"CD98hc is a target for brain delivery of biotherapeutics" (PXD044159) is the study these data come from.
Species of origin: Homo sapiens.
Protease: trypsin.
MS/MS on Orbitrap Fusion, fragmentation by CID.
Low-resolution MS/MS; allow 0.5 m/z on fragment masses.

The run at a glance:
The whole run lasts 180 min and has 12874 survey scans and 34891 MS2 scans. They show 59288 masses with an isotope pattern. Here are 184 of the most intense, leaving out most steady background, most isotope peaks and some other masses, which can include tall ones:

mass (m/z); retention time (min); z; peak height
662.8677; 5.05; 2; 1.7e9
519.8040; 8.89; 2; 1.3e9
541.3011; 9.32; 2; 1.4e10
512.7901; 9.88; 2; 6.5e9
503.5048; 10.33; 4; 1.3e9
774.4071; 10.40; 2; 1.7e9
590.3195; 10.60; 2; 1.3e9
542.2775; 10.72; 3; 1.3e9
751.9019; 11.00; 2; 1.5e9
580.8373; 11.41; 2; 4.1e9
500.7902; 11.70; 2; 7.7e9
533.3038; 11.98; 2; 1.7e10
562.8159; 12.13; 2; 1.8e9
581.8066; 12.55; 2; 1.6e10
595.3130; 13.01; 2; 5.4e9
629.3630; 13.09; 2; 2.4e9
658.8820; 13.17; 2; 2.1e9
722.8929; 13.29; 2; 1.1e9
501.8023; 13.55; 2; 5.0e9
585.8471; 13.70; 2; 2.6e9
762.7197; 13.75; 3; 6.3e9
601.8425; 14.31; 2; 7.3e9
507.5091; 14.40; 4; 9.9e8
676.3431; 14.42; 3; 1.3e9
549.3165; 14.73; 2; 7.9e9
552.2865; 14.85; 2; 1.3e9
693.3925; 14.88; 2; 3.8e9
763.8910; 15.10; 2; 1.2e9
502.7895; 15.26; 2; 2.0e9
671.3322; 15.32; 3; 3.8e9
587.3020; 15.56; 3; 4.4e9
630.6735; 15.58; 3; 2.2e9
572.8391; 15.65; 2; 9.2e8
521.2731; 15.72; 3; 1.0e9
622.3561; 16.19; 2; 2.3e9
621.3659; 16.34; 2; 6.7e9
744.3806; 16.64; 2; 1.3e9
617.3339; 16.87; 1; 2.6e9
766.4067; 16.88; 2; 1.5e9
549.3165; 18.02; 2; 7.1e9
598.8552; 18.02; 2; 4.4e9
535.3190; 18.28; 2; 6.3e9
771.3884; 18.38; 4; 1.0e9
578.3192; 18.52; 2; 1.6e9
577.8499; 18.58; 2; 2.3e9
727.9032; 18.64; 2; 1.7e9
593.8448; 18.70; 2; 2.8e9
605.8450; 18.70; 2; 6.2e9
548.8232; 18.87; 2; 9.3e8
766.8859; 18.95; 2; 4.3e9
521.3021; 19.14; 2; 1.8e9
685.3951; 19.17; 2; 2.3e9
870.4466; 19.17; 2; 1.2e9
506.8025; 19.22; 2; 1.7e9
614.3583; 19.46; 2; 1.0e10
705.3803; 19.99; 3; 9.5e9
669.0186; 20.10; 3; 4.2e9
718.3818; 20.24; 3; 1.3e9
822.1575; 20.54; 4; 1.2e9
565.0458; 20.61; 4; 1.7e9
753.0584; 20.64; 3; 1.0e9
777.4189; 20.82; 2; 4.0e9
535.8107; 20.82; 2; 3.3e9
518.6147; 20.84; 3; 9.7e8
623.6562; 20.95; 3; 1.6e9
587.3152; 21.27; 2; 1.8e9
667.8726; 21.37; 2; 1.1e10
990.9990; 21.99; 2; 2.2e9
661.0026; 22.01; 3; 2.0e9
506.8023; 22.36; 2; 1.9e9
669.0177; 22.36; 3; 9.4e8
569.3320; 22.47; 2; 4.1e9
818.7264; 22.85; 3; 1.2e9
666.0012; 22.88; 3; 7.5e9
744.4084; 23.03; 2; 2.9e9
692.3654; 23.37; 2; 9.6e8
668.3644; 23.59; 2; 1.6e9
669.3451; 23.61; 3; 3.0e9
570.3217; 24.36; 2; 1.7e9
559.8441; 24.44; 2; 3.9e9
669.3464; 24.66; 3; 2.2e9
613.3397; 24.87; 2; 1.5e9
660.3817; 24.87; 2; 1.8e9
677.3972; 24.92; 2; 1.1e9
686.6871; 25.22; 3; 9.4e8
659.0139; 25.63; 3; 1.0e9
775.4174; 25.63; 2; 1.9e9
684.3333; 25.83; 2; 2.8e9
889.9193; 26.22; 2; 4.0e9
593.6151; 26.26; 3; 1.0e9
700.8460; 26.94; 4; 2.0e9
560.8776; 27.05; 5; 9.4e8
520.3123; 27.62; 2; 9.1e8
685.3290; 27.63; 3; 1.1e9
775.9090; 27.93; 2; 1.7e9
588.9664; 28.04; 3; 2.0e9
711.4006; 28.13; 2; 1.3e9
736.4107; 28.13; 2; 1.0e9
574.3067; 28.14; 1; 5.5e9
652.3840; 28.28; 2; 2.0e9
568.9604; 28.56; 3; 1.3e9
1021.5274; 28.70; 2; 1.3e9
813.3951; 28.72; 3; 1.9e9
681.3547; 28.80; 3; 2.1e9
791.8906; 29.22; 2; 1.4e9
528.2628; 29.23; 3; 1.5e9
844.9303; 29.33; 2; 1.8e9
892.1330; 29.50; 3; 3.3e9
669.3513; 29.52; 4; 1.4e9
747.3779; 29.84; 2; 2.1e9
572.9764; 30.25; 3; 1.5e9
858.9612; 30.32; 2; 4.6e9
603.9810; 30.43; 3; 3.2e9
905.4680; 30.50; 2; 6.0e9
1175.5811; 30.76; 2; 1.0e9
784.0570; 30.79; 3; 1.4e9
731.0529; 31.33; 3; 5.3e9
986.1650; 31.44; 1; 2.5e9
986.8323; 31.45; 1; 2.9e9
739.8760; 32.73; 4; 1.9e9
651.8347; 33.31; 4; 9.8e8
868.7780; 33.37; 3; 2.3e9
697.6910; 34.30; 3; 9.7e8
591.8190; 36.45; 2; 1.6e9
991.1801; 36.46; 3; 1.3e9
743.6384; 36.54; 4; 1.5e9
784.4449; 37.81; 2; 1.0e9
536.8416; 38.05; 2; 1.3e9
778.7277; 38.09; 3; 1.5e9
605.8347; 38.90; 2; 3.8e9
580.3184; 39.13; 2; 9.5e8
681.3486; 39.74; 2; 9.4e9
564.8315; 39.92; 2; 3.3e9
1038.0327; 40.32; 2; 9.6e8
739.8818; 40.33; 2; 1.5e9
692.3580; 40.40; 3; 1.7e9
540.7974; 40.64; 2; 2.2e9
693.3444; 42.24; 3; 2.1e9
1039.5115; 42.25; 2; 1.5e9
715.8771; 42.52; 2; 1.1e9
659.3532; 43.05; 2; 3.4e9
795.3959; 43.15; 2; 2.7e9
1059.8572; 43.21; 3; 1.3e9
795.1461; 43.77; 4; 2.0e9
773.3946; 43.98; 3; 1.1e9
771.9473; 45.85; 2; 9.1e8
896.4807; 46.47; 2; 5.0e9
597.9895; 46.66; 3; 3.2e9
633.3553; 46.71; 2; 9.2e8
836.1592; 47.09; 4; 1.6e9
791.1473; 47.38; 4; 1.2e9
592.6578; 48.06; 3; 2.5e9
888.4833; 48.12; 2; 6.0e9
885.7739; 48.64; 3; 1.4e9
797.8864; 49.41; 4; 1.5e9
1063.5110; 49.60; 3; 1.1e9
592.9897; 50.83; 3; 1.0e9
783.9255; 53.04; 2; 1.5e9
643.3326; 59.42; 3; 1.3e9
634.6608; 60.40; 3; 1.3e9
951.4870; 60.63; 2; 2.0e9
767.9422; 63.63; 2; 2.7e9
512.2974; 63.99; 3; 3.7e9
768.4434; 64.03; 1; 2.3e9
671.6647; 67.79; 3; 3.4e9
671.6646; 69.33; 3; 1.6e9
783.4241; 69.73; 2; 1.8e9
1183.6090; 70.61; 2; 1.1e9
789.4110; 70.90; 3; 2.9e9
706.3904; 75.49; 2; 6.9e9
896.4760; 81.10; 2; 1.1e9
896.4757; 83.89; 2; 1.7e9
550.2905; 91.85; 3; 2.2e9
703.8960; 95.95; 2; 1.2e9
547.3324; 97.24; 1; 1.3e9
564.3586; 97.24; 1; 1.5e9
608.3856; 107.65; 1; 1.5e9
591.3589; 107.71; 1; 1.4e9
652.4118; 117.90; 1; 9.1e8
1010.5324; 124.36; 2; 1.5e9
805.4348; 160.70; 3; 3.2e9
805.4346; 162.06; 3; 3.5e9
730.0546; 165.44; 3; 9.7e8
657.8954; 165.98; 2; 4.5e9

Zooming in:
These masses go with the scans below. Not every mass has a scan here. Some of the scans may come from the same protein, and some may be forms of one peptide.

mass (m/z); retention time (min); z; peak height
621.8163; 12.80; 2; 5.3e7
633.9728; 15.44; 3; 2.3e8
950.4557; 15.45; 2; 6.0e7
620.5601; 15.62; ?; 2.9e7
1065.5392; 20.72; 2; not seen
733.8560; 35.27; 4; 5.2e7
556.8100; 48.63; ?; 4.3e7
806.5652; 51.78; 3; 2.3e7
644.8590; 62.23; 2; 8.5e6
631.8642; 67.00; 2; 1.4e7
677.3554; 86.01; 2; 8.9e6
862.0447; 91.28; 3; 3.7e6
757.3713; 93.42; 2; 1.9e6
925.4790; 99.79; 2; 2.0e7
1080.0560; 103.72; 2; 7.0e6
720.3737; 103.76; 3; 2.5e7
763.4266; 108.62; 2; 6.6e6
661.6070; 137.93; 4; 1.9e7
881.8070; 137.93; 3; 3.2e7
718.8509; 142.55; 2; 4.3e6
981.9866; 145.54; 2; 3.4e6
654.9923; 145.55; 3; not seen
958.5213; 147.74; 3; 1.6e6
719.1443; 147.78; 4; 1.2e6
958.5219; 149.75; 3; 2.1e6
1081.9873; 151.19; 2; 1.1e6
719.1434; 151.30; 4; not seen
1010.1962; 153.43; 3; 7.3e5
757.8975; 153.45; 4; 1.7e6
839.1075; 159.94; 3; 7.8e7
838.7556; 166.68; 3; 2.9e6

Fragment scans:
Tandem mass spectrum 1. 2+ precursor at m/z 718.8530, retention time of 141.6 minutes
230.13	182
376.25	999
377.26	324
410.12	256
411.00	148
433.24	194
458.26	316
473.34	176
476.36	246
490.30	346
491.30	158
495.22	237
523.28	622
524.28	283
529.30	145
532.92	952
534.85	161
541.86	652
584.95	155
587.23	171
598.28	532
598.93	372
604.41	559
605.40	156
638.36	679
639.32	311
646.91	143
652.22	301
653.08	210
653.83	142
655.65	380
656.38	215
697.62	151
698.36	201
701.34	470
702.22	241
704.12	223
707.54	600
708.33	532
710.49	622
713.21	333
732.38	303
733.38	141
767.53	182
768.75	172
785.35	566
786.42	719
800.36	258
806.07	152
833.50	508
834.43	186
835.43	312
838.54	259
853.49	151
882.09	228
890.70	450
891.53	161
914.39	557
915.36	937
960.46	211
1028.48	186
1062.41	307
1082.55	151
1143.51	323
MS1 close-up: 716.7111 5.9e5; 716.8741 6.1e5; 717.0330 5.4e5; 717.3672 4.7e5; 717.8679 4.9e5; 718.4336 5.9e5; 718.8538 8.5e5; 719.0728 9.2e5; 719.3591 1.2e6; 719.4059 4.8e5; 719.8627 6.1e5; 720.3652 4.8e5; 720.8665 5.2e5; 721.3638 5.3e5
Labelled peaks: 376.25 y1; 638.36 y3; 523.28 y2 or b4; 785.35 y4; 914.39 y5; 377.26 y1 13C; 639.32 y3 13C; 652.22 b5; 410.12 b3; 495.22 a4
Match: YMDIEFDFK[+229.1629]
Confidence: high
From: Unconventional myosin-Ib (MYO1B, O43795) (or a close relative)

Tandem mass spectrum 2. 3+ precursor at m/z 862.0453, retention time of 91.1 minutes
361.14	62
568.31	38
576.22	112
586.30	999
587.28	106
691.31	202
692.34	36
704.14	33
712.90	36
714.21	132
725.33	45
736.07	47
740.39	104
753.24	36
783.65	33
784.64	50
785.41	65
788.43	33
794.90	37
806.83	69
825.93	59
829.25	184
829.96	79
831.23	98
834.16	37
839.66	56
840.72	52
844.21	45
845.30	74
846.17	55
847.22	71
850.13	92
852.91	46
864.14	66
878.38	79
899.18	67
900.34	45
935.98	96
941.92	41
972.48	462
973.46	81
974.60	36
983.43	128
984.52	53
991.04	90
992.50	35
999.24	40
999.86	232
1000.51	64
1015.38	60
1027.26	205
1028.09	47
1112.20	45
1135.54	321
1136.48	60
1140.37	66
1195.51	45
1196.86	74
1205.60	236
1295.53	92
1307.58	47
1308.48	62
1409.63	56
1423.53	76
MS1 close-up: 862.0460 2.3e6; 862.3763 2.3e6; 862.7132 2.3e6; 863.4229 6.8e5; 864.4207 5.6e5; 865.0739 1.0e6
Labelled peaks: 586.30 y4; 972.48 b7; 1135.54 b8; 1205.60 b18^2; 999.86 b15^2; 691.31 b4; 829.25 y6; 714.21 y5; 576.22 b3; 587.28 y4 13C; 935.98 b14^2; 1295.53 b9; 991.04 b15-H2O^2; 973.46 b7 13C; 878.38 b13^2; 806.83 y12^2; 785.41 b11^2; 361.14 y2; 1015.38 y8; 1136.48 b8 13C; 1409.63 b10; 725.33 y11^2; 692.34 b4 13C; 788.43 b5
Match: [+229.1629]-SC[+57.0215]VDPALYC[+57.0215]NC[+57.0215]DADQPQWR
Confidence: high
From: Contactin-associated protein 1 (CNTNAP1, P78357)

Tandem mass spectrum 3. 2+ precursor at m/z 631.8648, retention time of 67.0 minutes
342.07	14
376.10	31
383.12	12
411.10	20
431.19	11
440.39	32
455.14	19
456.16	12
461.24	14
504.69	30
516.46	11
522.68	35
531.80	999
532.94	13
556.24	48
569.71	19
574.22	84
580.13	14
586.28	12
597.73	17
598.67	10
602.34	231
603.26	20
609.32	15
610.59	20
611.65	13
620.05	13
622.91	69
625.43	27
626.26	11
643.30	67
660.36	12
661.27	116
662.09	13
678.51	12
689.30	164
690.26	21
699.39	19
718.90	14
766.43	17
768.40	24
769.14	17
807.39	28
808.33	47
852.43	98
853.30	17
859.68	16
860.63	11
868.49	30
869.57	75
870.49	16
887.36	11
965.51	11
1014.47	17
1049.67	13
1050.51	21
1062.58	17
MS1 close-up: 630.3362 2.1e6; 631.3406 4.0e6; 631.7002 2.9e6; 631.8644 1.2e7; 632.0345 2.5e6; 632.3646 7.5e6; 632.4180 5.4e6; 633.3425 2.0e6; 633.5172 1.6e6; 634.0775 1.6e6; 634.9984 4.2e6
Labelled peaks: 531.80 y7^2; 602.34 y3; 689.30 y4; 661.27 b6; 852.43 y5; 574.22 b5; 622.91 precursor-H2O^2; 643.30 b6-H2O; 556.24 b5-H2O; 522.68 y7-H2O^2; 376.10 y1; 690.26 y4 13C; 411.10 b4; 603.26 y3 13C; 853.30 y5 13C; 662.09 b6 13C
Match: SLPIYSPEK[+229.1629]
Confidence: high
From: Unconventional myosin-Ib (MYO1B, O43795)

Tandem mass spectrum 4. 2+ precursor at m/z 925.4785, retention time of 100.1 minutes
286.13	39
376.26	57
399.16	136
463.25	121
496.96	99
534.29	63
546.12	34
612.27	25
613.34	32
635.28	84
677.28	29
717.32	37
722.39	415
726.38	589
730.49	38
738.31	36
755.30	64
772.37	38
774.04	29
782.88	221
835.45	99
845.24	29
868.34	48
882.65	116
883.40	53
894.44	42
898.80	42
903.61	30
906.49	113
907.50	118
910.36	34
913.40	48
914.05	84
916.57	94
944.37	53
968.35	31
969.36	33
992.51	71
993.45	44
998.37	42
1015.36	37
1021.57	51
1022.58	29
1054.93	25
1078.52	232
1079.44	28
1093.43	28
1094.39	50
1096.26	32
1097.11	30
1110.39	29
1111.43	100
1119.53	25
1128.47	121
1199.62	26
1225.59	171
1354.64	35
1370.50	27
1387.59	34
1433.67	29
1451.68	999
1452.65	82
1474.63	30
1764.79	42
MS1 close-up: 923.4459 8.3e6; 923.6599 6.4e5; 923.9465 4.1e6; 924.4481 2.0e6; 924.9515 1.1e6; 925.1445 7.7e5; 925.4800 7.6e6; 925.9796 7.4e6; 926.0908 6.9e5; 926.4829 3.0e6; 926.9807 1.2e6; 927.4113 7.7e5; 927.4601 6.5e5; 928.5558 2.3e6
Labelled peaks: 1451.68 y12; 726.38 y12^2; 722.39 y5; 1078.52 y9; 782.88 y13^2; 1225.59 y10; 399.16 b4; 463.25 y2; 1128.47 b11; 906.49 y7; 1111.43 b11-NH3; 835.45 y6; 916.57 precursor-H2O^2; 635.28 y4; 1452.65 y12 13C; 755.30 b7-NH3; 534.29 y3; 376.26 y1; 944.37 b9; 1021.57 y8; 868.34 y15^2; 998.37 b10-NH3; 286.13 b3; 772.37 b7; 717.32 y12-H2O^2; 1015.36 b10; 1354.64 y11; 1387.59 b14; 613.34 y10^2; 1474.63 b15; 1433.67 y12-H2O; 1110.39 b11-H2O; 1022.58 y8 13C; 1079.44 y9 13C; 1370.50 b14-NH3
Match: NGNLPEFGDAISTASK[+229.1629]
Confidence: high
From: Talin-1 (TLN1, Q9Y490)

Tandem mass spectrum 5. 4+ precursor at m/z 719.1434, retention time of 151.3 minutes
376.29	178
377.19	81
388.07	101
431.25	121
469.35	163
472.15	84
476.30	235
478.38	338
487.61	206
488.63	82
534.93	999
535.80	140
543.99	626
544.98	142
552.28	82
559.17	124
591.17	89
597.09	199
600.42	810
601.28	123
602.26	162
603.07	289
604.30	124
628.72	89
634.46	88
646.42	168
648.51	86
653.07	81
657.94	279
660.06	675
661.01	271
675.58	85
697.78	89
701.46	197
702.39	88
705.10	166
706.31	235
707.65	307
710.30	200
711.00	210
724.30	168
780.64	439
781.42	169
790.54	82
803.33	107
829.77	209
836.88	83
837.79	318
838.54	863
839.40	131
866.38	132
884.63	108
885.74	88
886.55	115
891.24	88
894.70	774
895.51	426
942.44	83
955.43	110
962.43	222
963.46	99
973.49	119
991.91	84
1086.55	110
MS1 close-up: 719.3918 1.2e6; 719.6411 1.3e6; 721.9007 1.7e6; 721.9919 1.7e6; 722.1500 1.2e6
Labelled peaks: 894.70 y13^2; 660.06 y9^2; 543.99 b8^2; 780.64 y11^2; 837.79 y12^2; 657.94 b10^2; 376.29 y1; 559.17 b3 or y12^3; 973.49 b7; 1086.55 b8; 472.15 b2
Match: [+229.1629]-EISPDTTLLDLQN[+0.9840]NDISELRK[+229.1629]
Confidence: low
Could also be: [+229.1629]-EISPDTTLLDLQNN[+0.9840]DISELRK[+229.1629] (very low)
Same sequence; the site is what is uncertain.
From: Biglycan (BGN, P21810)

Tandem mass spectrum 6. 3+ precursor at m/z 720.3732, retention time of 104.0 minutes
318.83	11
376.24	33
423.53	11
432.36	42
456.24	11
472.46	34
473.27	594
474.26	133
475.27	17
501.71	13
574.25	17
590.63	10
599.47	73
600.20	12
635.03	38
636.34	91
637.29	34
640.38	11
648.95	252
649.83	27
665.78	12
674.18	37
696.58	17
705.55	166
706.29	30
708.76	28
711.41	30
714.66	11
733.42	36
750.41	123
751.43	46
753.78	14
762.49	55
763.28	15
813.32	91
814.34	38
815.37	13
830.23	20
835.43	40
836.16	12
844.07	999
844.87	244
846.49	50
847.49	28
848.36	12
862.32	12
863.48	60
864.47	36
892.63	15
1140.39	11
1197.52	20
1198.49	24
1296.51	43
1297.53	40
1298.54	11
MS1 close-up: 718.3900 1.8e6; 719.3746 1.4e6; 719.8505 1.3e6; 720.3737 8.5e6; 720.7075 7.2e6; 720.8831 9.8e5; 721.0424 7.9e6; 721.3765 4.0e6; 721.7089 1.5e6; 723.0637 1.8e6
Labelled peaks: 844.07 b12^2; 473.27 y2; 648.95 b9^2; 705.55 b10^2; 474.26 y2 13C; 750.41 y4; 813.32 b4; 636.34 y3; 599.47 b8^2; 863.48 y5; 762.49 b11^2; 846.49 y5-NH3; 751.43 y4 13C; 1296.51 b9; 432.36 y5^2; 1297.53 b9 13C; 814.34 b4 13C; 733.42 y4-NH3; 864.47 y5 13C; 637.29 y3 13C; 376.24 y1; 847.49 y5-NH3 13C; 1197.52 b8
Match: [+229.1629]-YYEQPDN[+0.9840]GVLNYPK[+229.1629]
Confidence: fairly high
From: Sodium/potassium-transporting ATPase subunit beta-2 (ATP1B2, P14415)

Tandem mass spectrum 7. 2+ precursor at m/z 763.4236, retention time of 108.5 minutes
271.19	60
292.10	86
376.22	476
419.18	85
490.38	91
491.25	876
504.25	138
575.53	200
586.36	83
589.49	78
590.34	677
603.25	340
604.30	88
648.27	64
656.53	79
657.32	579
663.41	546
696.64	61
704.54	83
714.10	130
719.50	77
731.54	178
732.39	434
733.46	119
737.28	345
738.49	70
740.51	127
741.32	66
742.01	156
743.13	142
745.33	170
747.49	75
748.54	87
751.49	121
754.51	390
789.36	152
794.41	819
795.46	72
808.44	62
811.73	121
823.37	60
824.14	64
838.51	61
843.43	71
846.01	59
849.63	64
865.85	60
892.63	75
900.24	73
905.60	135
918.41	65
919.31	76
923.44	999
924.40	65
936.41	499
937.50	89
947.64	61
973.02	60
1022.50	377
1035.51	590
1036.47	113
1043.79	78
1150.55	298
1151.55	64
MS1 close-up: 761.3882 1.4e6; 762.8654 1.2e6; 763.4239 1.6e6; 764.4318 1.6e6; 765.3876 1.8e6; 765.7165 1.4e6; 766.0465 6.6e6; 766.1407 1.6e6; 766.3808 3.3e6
Labelled peaks: 923.44 y6; 491.25 y2; 794.41 y5; 590.34 y3; 1035.51 b9; 657.32 y9^2; 936.41 b8; 376.22 y1 or b3; 732.39 b6; 754.51 precursor-H2O^2; 1022.50 y7; 737.28 y4; 603.25 b5; 1150.55 y8 or b10; 789.36 b7; 504.25 b4; 714.10 y10^2; 733.46 b6 13C; 1036.47 b9 13C; 937.50 b8 13C; 604.30 b5 13C; 586.36 b5-NH3; 919.31 b8-NH3; 795.46 y5 13C; 918.41 b8-H2O; 924.40 y6 13C; 648.27 y9-H2O^2
Match: VLYQVEGFVDK[+229.1629]
Confidence: high
From: Unconventional myosin-Ib (MYO1B, O43795)

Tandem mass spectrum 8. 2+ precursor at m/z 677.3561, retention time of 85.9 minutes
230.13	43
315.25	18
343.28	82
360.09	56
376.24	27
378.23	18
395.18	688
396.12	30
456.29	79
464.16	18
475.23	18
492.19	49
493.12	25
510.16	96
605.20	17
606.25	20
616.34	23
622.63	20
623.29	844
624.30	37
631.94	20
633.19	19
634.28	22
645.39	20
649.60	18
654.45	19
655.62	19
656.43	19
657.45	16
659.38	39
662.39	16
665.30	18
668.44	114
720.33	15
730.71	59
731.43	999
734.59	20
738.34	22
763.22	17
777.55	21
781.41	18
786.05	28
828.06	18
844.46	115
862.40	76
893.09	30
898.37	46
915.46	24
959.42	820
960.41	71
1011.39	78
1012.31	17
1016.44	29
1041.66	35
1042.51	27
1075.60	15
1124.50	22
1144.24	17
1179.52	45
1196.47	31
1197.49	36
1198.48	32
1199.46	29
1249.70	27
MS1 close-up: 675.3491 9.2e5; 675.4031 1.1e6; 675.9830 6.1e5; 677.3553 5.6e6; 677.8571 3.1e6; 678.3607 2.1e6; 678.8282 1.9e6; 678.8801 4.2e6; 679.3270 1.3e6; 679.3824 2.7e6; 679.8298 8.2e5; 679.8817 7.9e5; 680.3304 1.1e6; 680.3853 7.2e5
Labelled peaks: 731.43 b4; 623.29 y5; 959.42 b6; 395.18 y3; 844.46 b5; 668.44 precursor-H2O^2; 510.16 y4; 343.28 b1; 456.29 b2; 1011.39 y8; 960.41 b6 13C; 492.19 y4-H2O; 898.37 y7; 1179.52 b8; 624.30 y5 13C; 396.12 y3 13C; 1016.44 b7; 616.34 b3; 738.34 y6; 1012.31 y8 13C
Match: [+229.1629]-LIC[+57.0215]DIDGYR
Confidence: high
From: Collagen alpha-1(IV) chain (COL4A1, P02462)

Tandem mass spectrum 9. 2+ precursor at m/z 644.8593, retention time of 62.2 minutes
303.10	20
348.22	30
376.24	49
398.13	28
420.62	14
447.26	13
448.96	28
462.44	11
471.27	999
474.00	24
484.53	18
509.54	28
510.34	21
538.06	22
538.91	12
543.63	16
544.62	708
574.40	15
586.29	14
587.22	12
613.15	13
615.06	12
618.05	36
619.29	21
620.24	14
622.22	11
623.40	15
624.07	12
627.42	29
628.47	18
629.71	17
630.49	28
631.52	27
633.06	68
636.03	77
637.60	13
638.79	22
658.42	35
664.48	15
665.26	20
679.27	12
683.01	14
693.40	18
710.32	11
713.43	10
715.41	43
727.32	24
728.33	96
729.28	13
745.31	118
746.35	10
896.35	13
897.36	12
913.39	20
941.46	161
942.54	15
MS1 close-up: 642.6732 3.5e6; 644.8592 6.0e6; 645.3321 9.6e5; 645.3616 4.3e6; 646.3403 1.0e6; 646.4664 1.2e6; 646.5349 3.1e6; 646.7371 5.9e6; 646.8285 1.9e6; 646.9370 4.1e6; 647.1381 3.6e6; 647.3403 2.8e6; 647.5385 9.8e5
Labelled peaks: 471.27 y7^2; 544.62 y8^2; 941.46 y7; 745.31 b7; 728.33 b7-NH3; 636.03 precursor-H2O^2; 376.24 y1; 715.41 y5; 658.42 y4; 348.22 b3; 727.32 b7-H2O; 942.54 y7 13C; 729.28 b7-NH3 13C; 746.35 b7 13C
Match: SLFPEGNPAK[+229.1629]
Confidence: high
From: Unconventional myosin-Ib (MYO1B, O43795)

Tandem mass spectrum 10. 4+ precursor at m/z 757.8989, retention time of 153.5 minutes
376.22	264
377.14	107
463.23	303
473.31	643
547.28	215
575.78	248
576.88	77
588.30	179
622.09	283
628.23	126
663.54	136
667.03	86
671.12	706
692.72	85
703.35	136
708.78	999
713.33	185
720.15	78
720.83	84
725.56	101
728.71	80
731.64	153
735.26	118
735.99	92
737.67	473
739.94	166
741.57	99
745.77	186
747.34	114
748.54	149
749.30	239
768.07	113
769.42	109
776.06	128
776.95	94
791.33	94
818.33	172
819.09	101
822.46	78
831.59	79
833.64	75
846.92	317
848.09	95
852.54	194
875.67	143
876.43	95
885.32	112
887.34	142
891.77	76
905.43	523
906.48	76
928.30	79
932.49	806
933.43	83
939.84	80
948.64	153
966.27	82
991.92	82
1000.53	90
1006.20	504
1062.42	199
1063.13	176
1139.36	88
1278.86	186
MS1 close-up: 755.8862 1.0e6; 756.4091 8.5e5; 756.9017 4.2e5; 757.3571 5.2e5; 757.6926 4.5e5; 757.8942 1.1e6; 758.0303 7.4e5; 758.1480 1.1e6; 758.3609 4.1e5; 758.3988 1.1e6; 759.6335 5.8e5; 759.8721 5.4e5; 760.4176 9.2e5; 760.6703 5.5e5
Labelled peaks: 932.49 b16^2; 473.31 y2; 905.43 y6; 1006.20 b17^2; 463.23 b6^2; 376.22 y1; 575.78 b9^2; 547.28 b8^2; 1062.42 b18^2; 1278.86 b22^2; 588.30 y3; 818.33 y5; 703.35 y4; 628.23 b3; 725.56 b4; 1000.53 y7-H2O; 939.84 y15^2; 891.77 y14^2; 906.48 y6 13C
Match: [+229.1629]-ERIPEAPAGPPSDFGLFLSDDDPK[+229.1629]
Confidence: high
From: Talin-1 (TLN1, Q9Y490)

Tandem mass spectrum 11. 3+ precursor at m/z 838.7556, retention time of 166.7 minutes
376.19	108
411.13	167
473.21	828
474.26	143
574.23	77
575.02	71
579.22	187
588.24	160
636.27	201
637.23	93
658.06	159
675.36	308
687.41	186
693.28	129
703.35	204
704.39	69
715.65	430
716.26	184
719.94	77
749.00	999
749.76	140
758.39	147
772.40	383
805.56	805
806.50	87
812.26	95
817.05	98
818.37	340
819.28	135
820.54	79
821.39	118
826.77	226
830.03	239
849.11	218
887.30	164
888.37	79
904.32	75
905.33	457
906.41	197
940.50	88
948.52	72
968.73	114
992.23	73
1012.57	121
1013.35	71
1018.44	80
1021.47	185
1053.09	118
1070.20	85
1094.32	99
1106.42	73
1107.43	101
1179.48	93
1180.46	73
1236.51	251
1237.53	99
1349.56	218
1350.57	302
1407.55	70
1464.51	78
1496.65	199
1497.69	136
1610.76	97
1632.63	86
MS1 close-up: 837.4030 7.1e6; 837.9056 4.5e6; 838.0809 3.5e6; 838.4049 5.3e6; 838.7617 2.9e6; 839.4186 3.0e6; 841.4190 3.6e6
Relative to scan 10, this peptide measures about 514.32 Da lighter. Shared peaks include that scan's y1, y2, y3, y4, y5 and y6. Moved by the same mass, divided by the ion's charge: that scan's b16^2 to 675.36 (b14^2 here), b17^2 to 749.00 (b15^2 here), b18^2 to 805.56 (b16^2 here), b22^2 to 1021.47 (b20^2 here).
Labelled peaks: 749.00 b15^2; 473.21 y2; 805.56 b16^2; 905.33 y6; 818.37 y5; 675.36 b14^2; 1236.51 b13; 849.11 b17^2; 1349.56 b14; 703.35 y4; 636.27 b7; 1496.65 b15; 579.22 b6; 1021.47 b20^2; 411.13 b4; 887.30 y6-H2O; 588.24 y3; 474.26 y2 13C; 1497.69 b15 13C; 819.28 y5 13C; 1012.57 b20-H2O^2; 968.73 y16^2; 376.19 y1; 1237.53 b13 13C; 812.26 b9-H2O; 637.23 b7 13C; 1179.48 b12; 1070.20 b21^2; 1018.44 y7; 1180.46 b12 13C; 704.39 y4 13C
Match: IPEAPAGPPSDFGLFLSDDDPK[+229.1629]
Confidence: high
From: Talin-1 (TLN1, Q9Y490)

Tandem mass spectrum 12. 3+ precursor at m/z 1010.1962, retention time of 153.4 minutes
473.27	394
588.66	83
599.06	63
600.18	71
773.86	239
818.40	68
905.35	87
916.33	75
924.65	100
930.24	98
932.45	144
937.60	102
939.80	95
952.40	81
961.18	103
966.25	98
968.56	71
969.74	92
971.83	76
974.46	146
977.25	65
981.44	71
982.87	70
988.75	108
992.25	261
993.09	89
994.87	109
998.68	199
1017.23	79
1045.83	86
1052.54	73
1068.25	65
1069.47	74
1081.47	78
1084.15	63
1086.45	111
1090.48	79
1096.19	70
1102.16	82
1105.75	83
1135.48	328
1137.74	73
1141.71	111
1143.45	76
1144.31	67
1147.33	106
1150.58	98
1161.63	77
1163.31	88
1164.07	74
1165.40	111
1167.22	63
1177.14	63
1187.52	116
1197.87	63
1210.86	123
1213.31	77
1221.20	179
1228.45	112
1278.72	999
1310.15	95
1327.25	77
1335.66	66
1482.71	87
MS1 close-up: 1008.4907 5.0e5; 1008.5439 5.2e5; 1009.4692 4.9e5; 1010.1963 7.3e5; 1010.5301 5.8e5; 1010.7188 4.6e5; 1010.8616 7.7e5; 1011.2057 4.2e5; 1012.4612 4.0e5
The same neutral mass as scan 10, in a different charge state and at about the same time. The peaks in common include that scan's b16^2, y2, y5, y6 and y15^2.
Labelled peaks: 1278.72 y9 or b22^2; 473.27 y2; 773.86 b13^2; 1221.20 b21^2; 932.45 b16^2; 1165.40 y8; 1150.58 b9; 939.80 y15^2; 1482.71 y11; 905.35 y6; 1052.54 y18^2; 968.56 y16^2; 818.40 y5
Match: [+229.1629]-ERIPEAPAGPPSDFGLFLSDDDPK[+229.1629]
Confidence: high
From: Talin-1 (TLN1, Q9Y490)

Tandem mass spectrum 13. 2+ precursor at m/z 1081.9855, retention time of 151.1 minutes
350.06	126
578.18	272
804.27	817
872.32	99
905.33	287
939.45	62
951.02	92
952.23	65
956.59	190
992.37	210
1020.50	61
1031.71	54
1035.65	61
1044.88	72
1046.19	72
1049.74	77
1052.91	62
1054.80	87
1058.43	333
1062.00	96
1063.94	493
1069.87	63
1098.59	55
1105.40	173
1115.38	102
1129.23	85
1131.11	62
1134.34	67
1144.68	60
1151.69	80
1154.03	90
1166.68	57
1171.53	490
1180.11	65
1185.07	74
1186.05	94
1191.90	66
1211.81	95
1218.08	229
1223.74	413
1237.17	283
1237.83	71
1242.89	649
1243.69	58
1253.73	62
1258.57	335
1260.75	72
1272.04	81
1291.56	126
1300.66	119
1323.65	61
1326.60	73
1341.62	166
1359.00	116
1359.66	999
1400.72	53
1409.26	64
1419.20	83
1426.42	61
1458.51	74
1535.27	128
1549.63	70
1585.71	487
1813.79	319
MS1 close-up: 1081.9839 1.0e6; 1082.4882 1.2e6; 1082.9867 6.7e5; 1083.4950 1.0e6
Labelled peaks: 1359.66 b9; 804.27 y7; 1171.53 b7; 1585.71 b11; 1258.57 b8; 1058.43 b6; 1813.79 b13; 905.33 y8; 578.18 y5; 992.37 y9; 1105.40 y10; 1341.62 b9-H2O; 1291.56 y11; 350.06 y3; 872.32 b5
Match: [+229.1629]-NDYSYWLSTPEPMPM[+15.9949]S
Confidence: medium
Could also be: [+229.1629]-NDYSYWLSTPEPMP[+15.9949]MS (very low)
Same sequence; the site is what is uncertain.
From: Collagen alpha-1(IV) chain (COL4A1, P02462) (or a close relative)

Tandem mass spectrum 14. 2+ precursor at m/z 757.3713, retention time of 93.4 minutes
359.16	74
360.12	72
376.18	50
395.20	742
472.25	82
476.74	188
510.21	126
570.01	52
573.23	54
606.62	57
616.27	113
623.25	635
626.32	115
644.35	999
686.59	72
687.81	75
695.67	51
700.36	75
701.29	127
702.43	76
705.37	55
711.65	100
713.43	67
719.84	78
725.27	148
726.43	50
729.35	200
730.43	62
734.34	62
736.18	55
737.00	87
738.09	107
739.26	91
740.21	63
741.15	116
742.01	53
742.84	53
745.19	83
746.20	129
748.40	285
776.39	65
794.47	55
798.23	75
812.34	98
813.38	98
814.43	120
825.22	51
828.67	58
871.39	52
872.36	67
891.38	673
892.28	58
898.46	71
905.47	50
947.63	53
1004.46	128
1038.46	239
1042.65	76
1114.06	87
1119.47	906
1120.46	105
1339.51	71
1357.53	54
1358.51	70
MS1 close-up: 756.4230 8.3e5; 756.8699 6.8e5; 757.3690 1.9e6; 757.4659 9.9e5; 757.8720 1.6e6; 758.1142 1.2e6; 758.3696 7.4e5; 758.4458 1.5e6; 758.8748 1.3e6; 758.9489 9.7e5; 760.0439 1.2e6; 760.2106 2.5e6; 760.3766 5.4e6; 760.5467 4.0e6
Compared with scan 8, the neutral mass is about 160.03 Da heavier. Shared peaks include scan 8's y3, y4, y5 and y7. Moved by the same mass: that scan's b2 to 616.27 (b3 here), b3 to 776.39 (b4 here), b4 to 891.38 (b5 here), b5 to 1004.46 (b6 here), b6 to 1119.47 (b7 here).
Labelled peaks: 1119.47 b7; 395.20 y3; 891.38 b5; 623.25 y5; 1004.46 b6; 510.21 y4; 616.27 b3; 1120.46 b7 13C; 898.46 y7; 1339.51 b9; 776.39 b4; 892.28 b5 13C
Match: [+229.1629]-C[+57.0215]LIC[+57.0215]DIDGYR
Confidence: high
From: Collagen alpha-1(IV) chain (COL4A1, P02462)

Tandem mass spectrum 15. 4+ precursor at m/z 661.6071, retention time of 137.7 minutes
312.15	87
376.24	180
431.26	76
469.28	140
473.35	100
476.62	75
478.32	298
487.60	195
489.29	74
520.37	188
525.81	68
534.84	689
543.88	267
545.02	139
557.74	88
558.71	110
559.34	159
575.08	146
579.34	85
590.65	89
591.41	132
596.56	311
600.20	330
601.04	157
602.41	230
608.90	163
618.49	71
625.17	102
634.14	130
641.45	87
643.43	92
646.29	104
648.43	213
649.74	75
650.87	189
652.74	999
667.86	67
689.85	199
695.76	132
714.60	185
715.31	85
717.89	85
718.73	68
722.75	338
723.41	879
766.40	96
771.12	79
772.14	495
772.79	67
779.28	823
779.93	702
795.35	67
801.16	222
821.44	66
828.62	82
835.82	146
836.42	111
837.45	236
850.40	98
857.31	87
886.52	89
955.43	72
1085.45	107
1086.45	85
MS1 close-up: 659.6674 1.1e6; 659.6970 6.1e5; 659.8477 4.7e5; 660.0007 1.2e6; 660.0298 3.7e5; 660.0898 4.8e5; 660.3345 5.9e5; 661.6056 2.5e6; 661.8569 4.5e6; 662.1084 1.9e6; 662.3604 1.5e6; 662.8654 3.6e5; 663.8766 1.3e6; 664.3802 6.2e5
Labelled peaks: 723.41 y10^2; 779.93 y11^2; 772.14 y18^3; 600.20 b11^2; 596.56 y13^3; 837.45 y12^2; 602.41 y8^2; 376.24 y1; 1085.45 b10; 643.43 b6; 857.31 b8; 312.15 b3-H2O; 1086.45 b10 13C; 771.12 y11-H2O^2; 431.26 y5^2; 667.86 y15^3
Match: EISPDTTLLDLQNNDISELRK[+229.1629]
Confidence: high
From: Biglycan (BGN, P21810)

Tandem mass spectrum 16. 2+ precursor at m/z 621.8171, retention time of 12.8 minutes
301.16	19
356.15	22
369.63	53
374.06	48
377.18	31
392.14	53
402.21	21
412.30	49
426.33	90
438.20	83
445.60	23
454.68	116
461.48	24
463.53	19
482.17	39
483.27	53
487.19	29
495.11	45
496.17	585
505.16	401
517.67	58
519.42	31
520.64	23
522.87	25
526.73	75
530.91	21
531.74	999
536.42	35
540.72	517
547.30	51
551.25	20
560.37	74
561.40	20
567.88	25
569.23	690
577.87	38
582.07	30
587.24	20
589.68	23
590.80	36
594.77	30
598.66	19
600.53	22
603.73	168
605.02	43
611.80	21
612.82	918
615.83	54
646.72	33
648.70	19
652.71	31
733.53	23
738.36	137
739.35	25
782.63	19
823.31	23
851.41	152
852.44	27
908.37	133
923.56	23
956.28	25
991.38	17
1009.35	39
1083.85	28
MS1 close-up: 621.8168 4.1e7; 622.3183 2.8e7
Labelled peaks: 612.82 precursor-H2O^2; 569.23 b10^2; 540.72 b9^2; 505.16 y6; 851.41 b6; 738.36 b5; 908.37 b7; 454.68 b7^2; 426.33 b6^2; 438.20 b2; 392.14 y5; 374.06 y5-H2O; 487.19 y6-H2O; 852.44 b6 13C; 739.35 b5 13C; 301.16 b1; 991.38 b8-H2O
Match: [+229.1629]-AHGQDLGTAGS
Confidence: high
From: Collagen alpha-1(IV) chain (COL4A1, P02462) (or a close relative)

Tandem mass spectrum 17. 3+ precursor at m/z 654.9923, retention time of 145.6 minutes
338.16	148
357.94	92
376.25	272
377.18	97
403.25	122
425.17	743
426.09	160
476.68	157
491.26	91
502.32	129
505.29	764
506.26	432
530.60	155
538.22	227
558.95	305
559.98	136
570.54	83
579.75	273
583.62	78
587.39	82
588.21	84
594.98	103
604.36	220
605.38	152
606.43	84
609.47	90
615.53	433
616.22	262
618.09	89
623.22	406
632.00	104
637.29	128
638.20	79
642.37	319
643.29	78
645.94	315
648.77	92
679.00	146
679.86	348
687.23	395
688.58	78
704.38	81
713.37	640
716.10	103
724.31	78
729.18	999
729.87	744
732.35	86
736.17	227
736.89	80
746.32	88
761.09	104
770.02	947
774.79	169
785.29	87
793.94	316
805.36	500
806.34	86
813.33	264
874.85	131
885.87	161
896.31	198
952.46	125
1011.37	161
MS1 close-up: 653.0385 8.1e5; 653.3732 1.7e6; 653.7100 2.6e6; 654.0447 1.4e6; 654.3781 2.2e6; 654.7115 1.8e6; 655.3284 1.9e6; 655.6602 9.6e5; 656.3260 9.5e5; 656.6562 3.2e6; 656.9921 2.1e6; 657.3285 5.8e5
Labelled peaks: 770.02 b12^2; 425.17 y3; 713.37 b11^2; 805.36 b5; 642.37 b4; 579.75 y10^2; 813.33 b13^2; 538.22 y4; 896.31 y8; 774.79 y13^2; 1011.37 y9; 885.87 b14-H2O^2; 426.09 y3 13C; 338.16 y2; 952.46 b6; 806.34 b5 13C; 704.38 b11-H2O^2; 643.29 b4 13C; 724.31 y6
Match: [+229.1629]-ADILYFDGDDAISYR
Confidence: high
From: Contactin-associated protein 1 (CNTNAP1, P78357)

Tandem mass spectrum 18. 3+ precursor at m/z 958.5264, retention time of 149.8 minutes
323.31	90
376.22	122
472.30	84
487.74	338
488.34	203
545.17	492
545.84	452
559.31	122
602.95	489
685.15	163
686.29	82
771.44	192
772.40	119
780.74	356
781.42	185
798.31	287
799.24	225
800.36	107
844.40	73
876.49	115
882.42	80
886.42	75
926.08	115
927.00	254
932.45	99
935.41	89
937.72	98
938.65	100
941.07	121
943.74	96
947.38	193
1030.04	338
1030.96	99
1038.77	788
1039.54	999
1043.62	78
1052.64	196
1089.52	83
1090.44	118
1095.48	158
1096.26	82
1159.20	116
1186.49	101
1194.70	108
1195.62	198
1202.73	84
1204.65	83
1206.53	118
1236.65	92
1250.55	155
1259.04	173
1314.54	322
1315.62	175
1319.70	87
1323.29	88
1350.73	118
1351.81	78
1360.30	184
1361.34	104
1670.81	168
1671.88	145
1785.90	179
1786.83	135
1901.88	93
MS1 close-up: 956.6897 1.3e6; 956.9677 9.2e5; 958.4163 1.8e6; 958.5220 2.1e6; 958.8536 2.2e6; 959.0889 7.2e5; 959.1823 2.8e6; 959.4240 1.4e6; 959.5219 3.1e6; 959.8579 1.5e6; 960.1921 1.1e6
Labelled peaks: 545.17 y7^2; 602.95 y8^2; 780.74 y11^2; 487.74 y6^2 or b7^2; 1314.54 b10; 771.44 b5; 1315.62 b10 13C; 559.31 b3; 376.22 y1; 772.40 b5 13C; 323.31 y3^2; 472.30 b2; 1089.52 y7; 1204.65 y8; 886.42 y13-NH3^2
Match: [+229.1629]-EISPDTTLLDLQNN[+0.9840]DISELRK[+229.1629]
Confidence: medium
From: Biglycan (BGN, P21810), if the peptide is right

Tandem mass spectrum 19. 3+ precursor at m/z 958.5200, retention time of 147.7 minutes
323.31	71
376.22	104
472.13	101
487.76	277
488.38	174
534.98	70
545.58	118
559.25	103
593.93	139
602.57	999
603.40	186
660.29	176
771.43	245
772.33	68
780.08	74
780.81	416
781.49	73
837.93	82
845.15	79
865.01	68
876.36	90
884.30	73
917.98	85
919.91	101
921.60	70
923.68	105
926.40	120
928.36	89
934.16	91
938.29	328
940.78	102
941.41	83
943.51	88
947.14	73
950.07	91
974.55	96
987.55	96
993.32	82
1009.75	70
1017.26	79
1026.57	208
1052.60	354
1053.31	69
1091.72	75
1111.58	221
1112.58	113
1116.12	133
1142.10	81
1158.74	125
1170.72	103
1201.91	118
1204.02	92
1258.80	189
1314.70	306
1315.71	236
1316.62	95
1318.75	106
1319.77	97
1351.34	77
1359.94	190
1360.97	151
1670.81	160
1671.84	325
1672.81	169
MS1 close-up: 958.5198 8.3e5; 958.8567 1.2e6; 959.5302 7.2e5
Against scan 15, this peptide measures about 230.14 Da heavier. The peaks in common include that scan's y1, y8^2 and y12^2.
Labelled peaks: 602.57 y8^2; 780.81 y11^2; 1314.70 b10; 771.43 b5; 1315.71 b10 13C; 1670.81 b13; 545.58 y7^2; 1201.91 y19^2; 1318.75 y9; 376.22 y1; 559.25 b3; 472.13 b2; 1319.77 y9 13C; 974.55 y6; 837.93 y12^2; 323.31 y3^2; 772.33 b5 13C
Match: [+229.1629]-EISPDTTLLDLQN[+0.9840]NDISELRK[+229.1629]
Confidence: fairly high
Could also be: [+229.1629]-EISPDTTLLDLQNN[+0.9840]DISELRK[+229.1629] (very low)
Same sequence; the site is what is uncertain.
From: Biglycan (BGN, P21810)

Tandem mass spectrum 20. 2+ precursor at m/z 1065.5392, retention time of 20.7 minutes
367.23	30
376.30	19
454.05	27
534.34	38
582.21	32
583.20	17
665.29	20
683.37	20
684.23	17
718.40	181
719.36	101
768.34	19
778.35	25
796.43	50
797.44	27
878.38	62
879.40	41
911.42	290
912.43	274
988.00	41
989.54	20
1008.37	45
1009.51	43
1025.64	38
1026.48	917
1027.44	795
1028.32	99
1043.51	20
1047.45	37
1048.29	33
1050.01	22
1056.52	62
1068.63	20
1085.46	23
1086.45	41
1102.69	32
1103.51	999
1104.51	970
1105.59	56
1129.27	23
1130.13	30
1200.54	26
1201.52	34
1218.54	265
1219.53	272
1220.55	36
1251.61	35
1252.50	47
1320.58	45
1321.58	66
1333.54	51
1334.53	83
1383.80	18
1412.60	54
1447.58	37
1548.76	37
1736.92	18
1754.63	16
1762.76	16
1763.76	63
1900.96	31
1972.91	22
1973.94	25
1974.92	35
Labelled peaks: 1103.51 y8; 1026.48 b7; 911.42 b6; 1218.54 y9; 718.40 y5; 719.36 y5 13C; 878.38 y6; 1333.54 y10; 796.43 b5; 1008.37 b7-H2O; 1086.45 y8-NH3; 879.40 y6 13C; 534.34 y3; 1251.61 b9; 1201.52 y9-NH3; 582.21 b3; 367.23 b1; 797.44 b5 13C; 1200.54 y9-H2O; 778.35 b5-H2O; 1085.46 y8-H2O; 665.29 b4-H2O; 989.54 y7-NH3; 683.37 b4; 376.30 y1; 1762.76 y14
Match: [+229.1629]-HSQTIDDPQC[+57.0215]PSGTK[+229.1629] as its M+1 isotope
Confidence: medium
Could also be: [+229.1629]-HSQTIDDPQ[+0.9840]C[+57.0215]PSGTK[+229.1629] (very low)
The 1 Da shift has two readings: isotope or deamidation.
From: Collagen alpha-1(IV) chain (COL4A1, P02462)

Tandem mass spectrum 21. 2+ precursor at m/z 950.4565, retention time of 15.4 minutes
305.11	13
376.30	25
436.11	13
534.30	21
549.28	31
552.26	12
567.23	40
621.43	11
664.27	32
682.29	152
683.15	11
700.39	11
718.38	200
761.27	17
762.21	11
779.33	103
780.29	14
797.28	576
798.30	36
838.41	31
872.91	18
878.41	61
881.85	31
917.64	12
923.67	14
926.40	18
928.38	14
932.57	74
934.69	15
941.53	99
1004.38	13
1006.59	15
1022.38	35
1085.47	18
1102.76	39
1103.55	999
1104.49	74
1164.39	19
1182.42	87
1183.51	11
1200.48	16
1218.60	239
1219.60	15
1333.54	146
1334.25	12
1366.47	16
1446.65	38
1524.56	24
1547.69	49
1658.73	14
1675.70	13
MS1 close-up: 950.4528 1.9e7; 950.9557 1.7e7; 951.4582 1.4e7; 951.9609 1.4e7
Labelled peaks: 1103.55 y8; 797.28 b7; 1218.60 y9; 718.38 y5; 682.29 b6; 1333.54 y10; 779.33 b7-H2O; 941.53 precursor-H2O^2; 1182.42 b10; 1104.49 y8 13C; 878.41 y6; 1547.69 y12; 567.23 b5; 1446.65 y11; 798.30 b7 13C; 1022.38 b9; 664.27 b6-H2O; 838.41 y13^2; 881.85 y14^2; 549.28 b5-H2O; 376.30 y1; 1524.56 b14; 534.30 y3; 1164.39 b10-H2O; 1366.47 b12; 1219.60 y9 13C; 1004.38 b9-H2O; 436.11 b4-H2O; 683.15 b6 13C; 1183.51 b10 13C
Match: HSQTIDDPQC[+57.0215]PSGTK[+229.1629]
Confidence: high
From: Collagen alpha-1(IV) chain (COL4A1, P02462)

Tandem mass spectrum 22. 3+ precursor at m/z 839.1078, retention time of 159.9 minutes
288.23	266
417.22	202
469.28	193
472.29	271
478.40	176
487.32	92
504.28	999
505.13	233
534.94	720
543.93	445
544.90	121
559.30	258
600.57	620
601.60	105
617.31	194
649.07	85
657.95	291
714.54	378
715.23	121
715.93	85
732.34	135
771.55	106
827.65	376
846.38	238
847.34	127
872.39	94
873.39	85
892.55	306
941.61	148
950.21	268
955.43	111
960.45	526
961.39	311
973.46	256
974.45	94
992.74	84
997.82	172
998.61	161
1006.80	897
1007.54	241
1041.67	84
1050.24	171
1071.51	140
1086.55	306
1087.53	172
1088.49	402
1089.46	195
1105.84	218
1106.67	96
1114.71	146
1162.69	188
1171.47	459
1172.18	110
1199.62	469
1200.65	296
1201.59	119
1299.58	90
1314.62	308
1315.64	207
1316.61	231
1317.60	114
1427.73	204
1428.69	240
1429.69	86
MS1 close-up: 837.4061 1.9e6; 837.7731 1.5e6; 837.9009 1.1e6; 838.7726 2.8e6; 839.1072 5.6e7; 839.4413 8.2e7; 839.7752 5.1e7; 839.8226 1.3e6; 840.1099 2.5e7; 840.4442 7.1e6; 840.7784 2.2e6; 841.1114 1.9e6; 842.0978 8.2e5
Relative to scan 19, the neutral mass is about 358.24 Da lighter. The peaks in common include scan 19's b2, b3 and b10. Shifted by that mass: scan 19's y9 to 960.45 (y8 here).
Labelled peaks: 504.28 y4; 1006.80 b16^2; 960.45 y8; 1199.62 b9; 1171.47 b19^2; 543.93 b8^2; 1088.49 y9; 714.54 b11^2; 961.39 y8 13C; 1314.62 b10; 1086.55 b8; 892.55 b14^2; 1200.65 b9 13C; 657.95 b10^2; 472.29 b2; 950.21 b15^2; 288.23 y2; 559.30 b3; 973.46 b7; 846.38 y7; 505.13 y4 13C; 1316.61 y11; 1315.64 b10 13C; 1427.73 b11; 417.22 y3; 1089.46 y9 13C; 617.31 y5; 1087.53 b8 13C; 1050.24 b17^2; 1114.71 b18^2; 1071.51 y9-NH3; 732.34 y6; 847.34 y7 13C; 715.23 y12^2 or y6-NH3; 1317.60 y11 13C; 955.43 b7-H2O; 974.45 b7 13C; 872.39 b6; 1299.58 y11-NH3
Match: [+229.1629]-EISPDTTLLDLQNNDISELR
Confidence: high
From: Biglycan (BGN, P21810)

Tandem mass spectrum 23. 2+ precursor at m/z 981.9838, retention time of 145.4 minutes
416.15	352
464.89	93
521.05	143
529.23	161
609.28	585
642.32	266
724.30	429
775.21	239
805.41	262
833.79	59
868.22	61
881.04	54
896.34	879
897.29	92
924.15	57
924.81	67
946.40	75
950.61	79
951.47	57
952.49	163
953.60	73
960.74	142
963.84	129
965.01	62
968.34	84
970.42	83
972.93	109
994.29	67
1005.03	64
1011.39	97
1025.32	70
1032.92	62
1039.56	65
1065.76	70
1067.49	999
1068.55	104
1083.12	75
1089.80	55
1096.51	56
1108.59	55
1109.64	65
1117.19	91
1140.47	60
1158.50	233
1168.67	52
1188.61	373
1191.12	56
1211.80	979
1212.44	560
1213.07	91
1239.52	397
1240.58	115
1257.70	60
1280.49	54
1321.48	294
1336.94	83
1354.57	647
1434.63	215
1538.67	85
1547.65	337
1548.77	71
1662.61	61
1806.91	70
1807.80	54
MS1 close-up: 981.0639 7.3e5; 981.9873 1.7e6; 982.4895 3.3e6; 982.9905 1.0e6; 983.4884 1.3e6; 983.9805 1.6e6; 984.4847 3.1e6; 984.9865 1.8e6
The same neutral mass as scan 17, in a different charge state and at about the same time. The peaks in common include that scan's b4, b5, b6, y6, y8 and y9.
Labelled peaks: 1067.49 b7; 896.34 y8; 1354.57 b10; 609.28 y5; 724.30 y6; 1239.52 b9; 416.15 b2; 1547.65 y13; 1321.48 y11; 642.32 b4; 805.41 b5; 1158.50 y10; 1434.63 y12; 952.49 b6; 529.23 b3; 1240.58 b9 13C; 972.93 precursor-H2O^2; 1068.55 b7 13C; 1011.39 y9; 897.29 y8 13C; 1538.67 b12; 953.60 b6 13C; 1548.77 y13 13C; 994.29 y9-NH3; 1039.56 a7; 1662.61 y14; 1140.47 y10-H2O; 1096.51 a8
Match: [+229.1629]-ADILYFDGDDAISYR
Confidence: high
From: Contactin-associated protein 1 (CNTNAP1, P78357)

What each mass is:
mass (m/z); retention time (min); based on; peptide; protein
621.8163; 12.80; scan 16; [+229.1629]-AHGQDLGTAGS; COL4A1 (or a close relative)
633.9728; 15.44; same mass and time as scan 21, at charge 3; HSQTIDDPQC[+57.0215]PSGTK[+229.1629]; COL4A1
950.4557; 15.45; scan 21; HSQTIDDPQC[+57.0215]PSGTK[+229.1629]; COL4A1
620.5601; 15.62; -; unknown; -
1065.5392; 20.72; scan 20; [+229.1629]-HSQTIDDPQC[+57.0215]PSGTK[+229.1629] as its M+1 isotope (uncertain); COL4A1
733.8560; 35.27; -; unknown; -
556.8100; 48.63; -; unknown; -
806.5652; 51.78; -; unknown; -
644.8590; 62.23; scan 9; SLFPEGNPAK[+229.1629]; MYO1B
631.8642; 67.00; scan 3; SLPIYSPEK[+229.1629]; MYO1B
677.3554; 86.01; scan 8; [+229.1629]-LIC[+57.0215]DIDGYR; COL4A1
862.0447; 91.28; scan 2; [+229.1629]-SC[+57.0215]VDPALYC[+57.0215]NC[+57.0215]DADQPQWR; CNTNAP1
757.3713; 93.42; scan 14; [+229.1629]-C[+57.0215]LIC[+57.0215]DIDGYR; COL4A1
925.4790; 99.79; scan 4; NGNLPEFGDAISTASK[+229.1629]; TLN1
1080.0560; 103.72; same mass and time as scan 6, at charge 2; [+229.1629]-YYEQPDN[+0.9840]GVLNYPK[+229.1629]; ATP1B2
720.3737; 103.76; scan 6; [+229.1629]-YYEQPDN[+0.9840]GVLNYPK[+229.1629]; ATP1B2
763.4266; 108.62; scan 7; VLYQVEGFVDK[+229.1629]; MYO1B
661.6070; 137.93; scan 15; EISPDTTLLDLQNNDISELRK[+229.1629]; BGN
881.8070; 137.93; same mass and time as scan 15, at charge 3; EISPDTTLLDLQNNDISELRK[+229.1629]; BGN
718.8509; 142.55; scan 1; YMDIEFDFK[+229.1629]; MYO1B (or a close relative)
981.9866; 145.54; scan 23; [+229.1629]-ADILYFDGDDAISYR; CNTNAP1
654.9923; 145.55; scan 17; [+229.1629]-ADILYFDGDDAISYR; CNTNAP1
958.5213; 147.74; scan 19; [+229.1629]-EISPDTTLLDLQN[+0.9840]NDISELRK[+229.1629] (site uncertain); BGN
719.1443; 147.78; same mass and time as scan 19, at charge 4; [+229.1629]-EISPDTTLLDLQN[+0.9840]NDISELRK[+229.1629] (site uncertain); BGN
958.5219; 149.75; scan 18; [+229.1629]-EISPDTTLLDLQNN[+0.9840]DISELRK[+229.1629] (uncertain); BGN, if the peptide is right
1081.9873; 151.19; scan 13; [+229.1629]-NDYSYWLSTPEPMPM[+15.9949]S (site uncertain); COL4A1 (or a close relative)
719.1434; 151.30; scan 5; [+229.1629]-EISPDTTLLDLQN[+0.9840]NDISELRK[+229.1629] (site uncertain); BGN
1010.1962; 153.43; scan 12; [+229.1629]-ERIPEAPAGPPSDFGLFLSDDDPK[+229.1629]; TLN1
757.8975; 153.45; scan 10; [+229.1629]-ERIPEAPAGPPSDFGLFLSDDDPK[+229.1629]; TLN1
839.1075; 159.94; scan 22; [+229.1629]-EISPDTTLLDLQNNDISELR; BGN
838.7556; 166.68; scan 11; IPEAPAGPPSDFGLFLSDDDPK[+229.1629]; TLN1

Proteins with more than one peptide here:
- Scans 1, 3, 7 and 9: 4 peptides of Unconventional myosin-Ib (MYO1B, O43795). These scans cover residues 60-68, 169-177, 519-529 and 552-561 of its 1136 residues. 1 of the peptides could also come from a close relative.
- Scans 2, 17 and 23: 2 peptides of Contactin-associated protein 1 (CNTNAP1, P78357). These scans cover residues 172-186 and 722-740 of its 1384 residues.
- Scans 4, 10, 11 and 12: 3 peptides of Talin-1 (TLN1, Q9Y490). These scans cover residues 34-57 and 1416-1431 of its 2541 residues.
- Scans 5, 15, 19 and 22: 2 peptides of Biglycan (BGN, P21810). These scans cover residues 87-107 of its 368 residues. Scan 18 may belong here too.
- Scans 8, 13, 14, 16, 20 and 21: 5 peptides of Collagen alpha-1(IV) chain (COL4A1, P02462). These scans cover residues 467-476, 1451-1465, 1482-1492 and 1517-1532 of its 1669 residues. 2 of the peptides could also come from a close relative.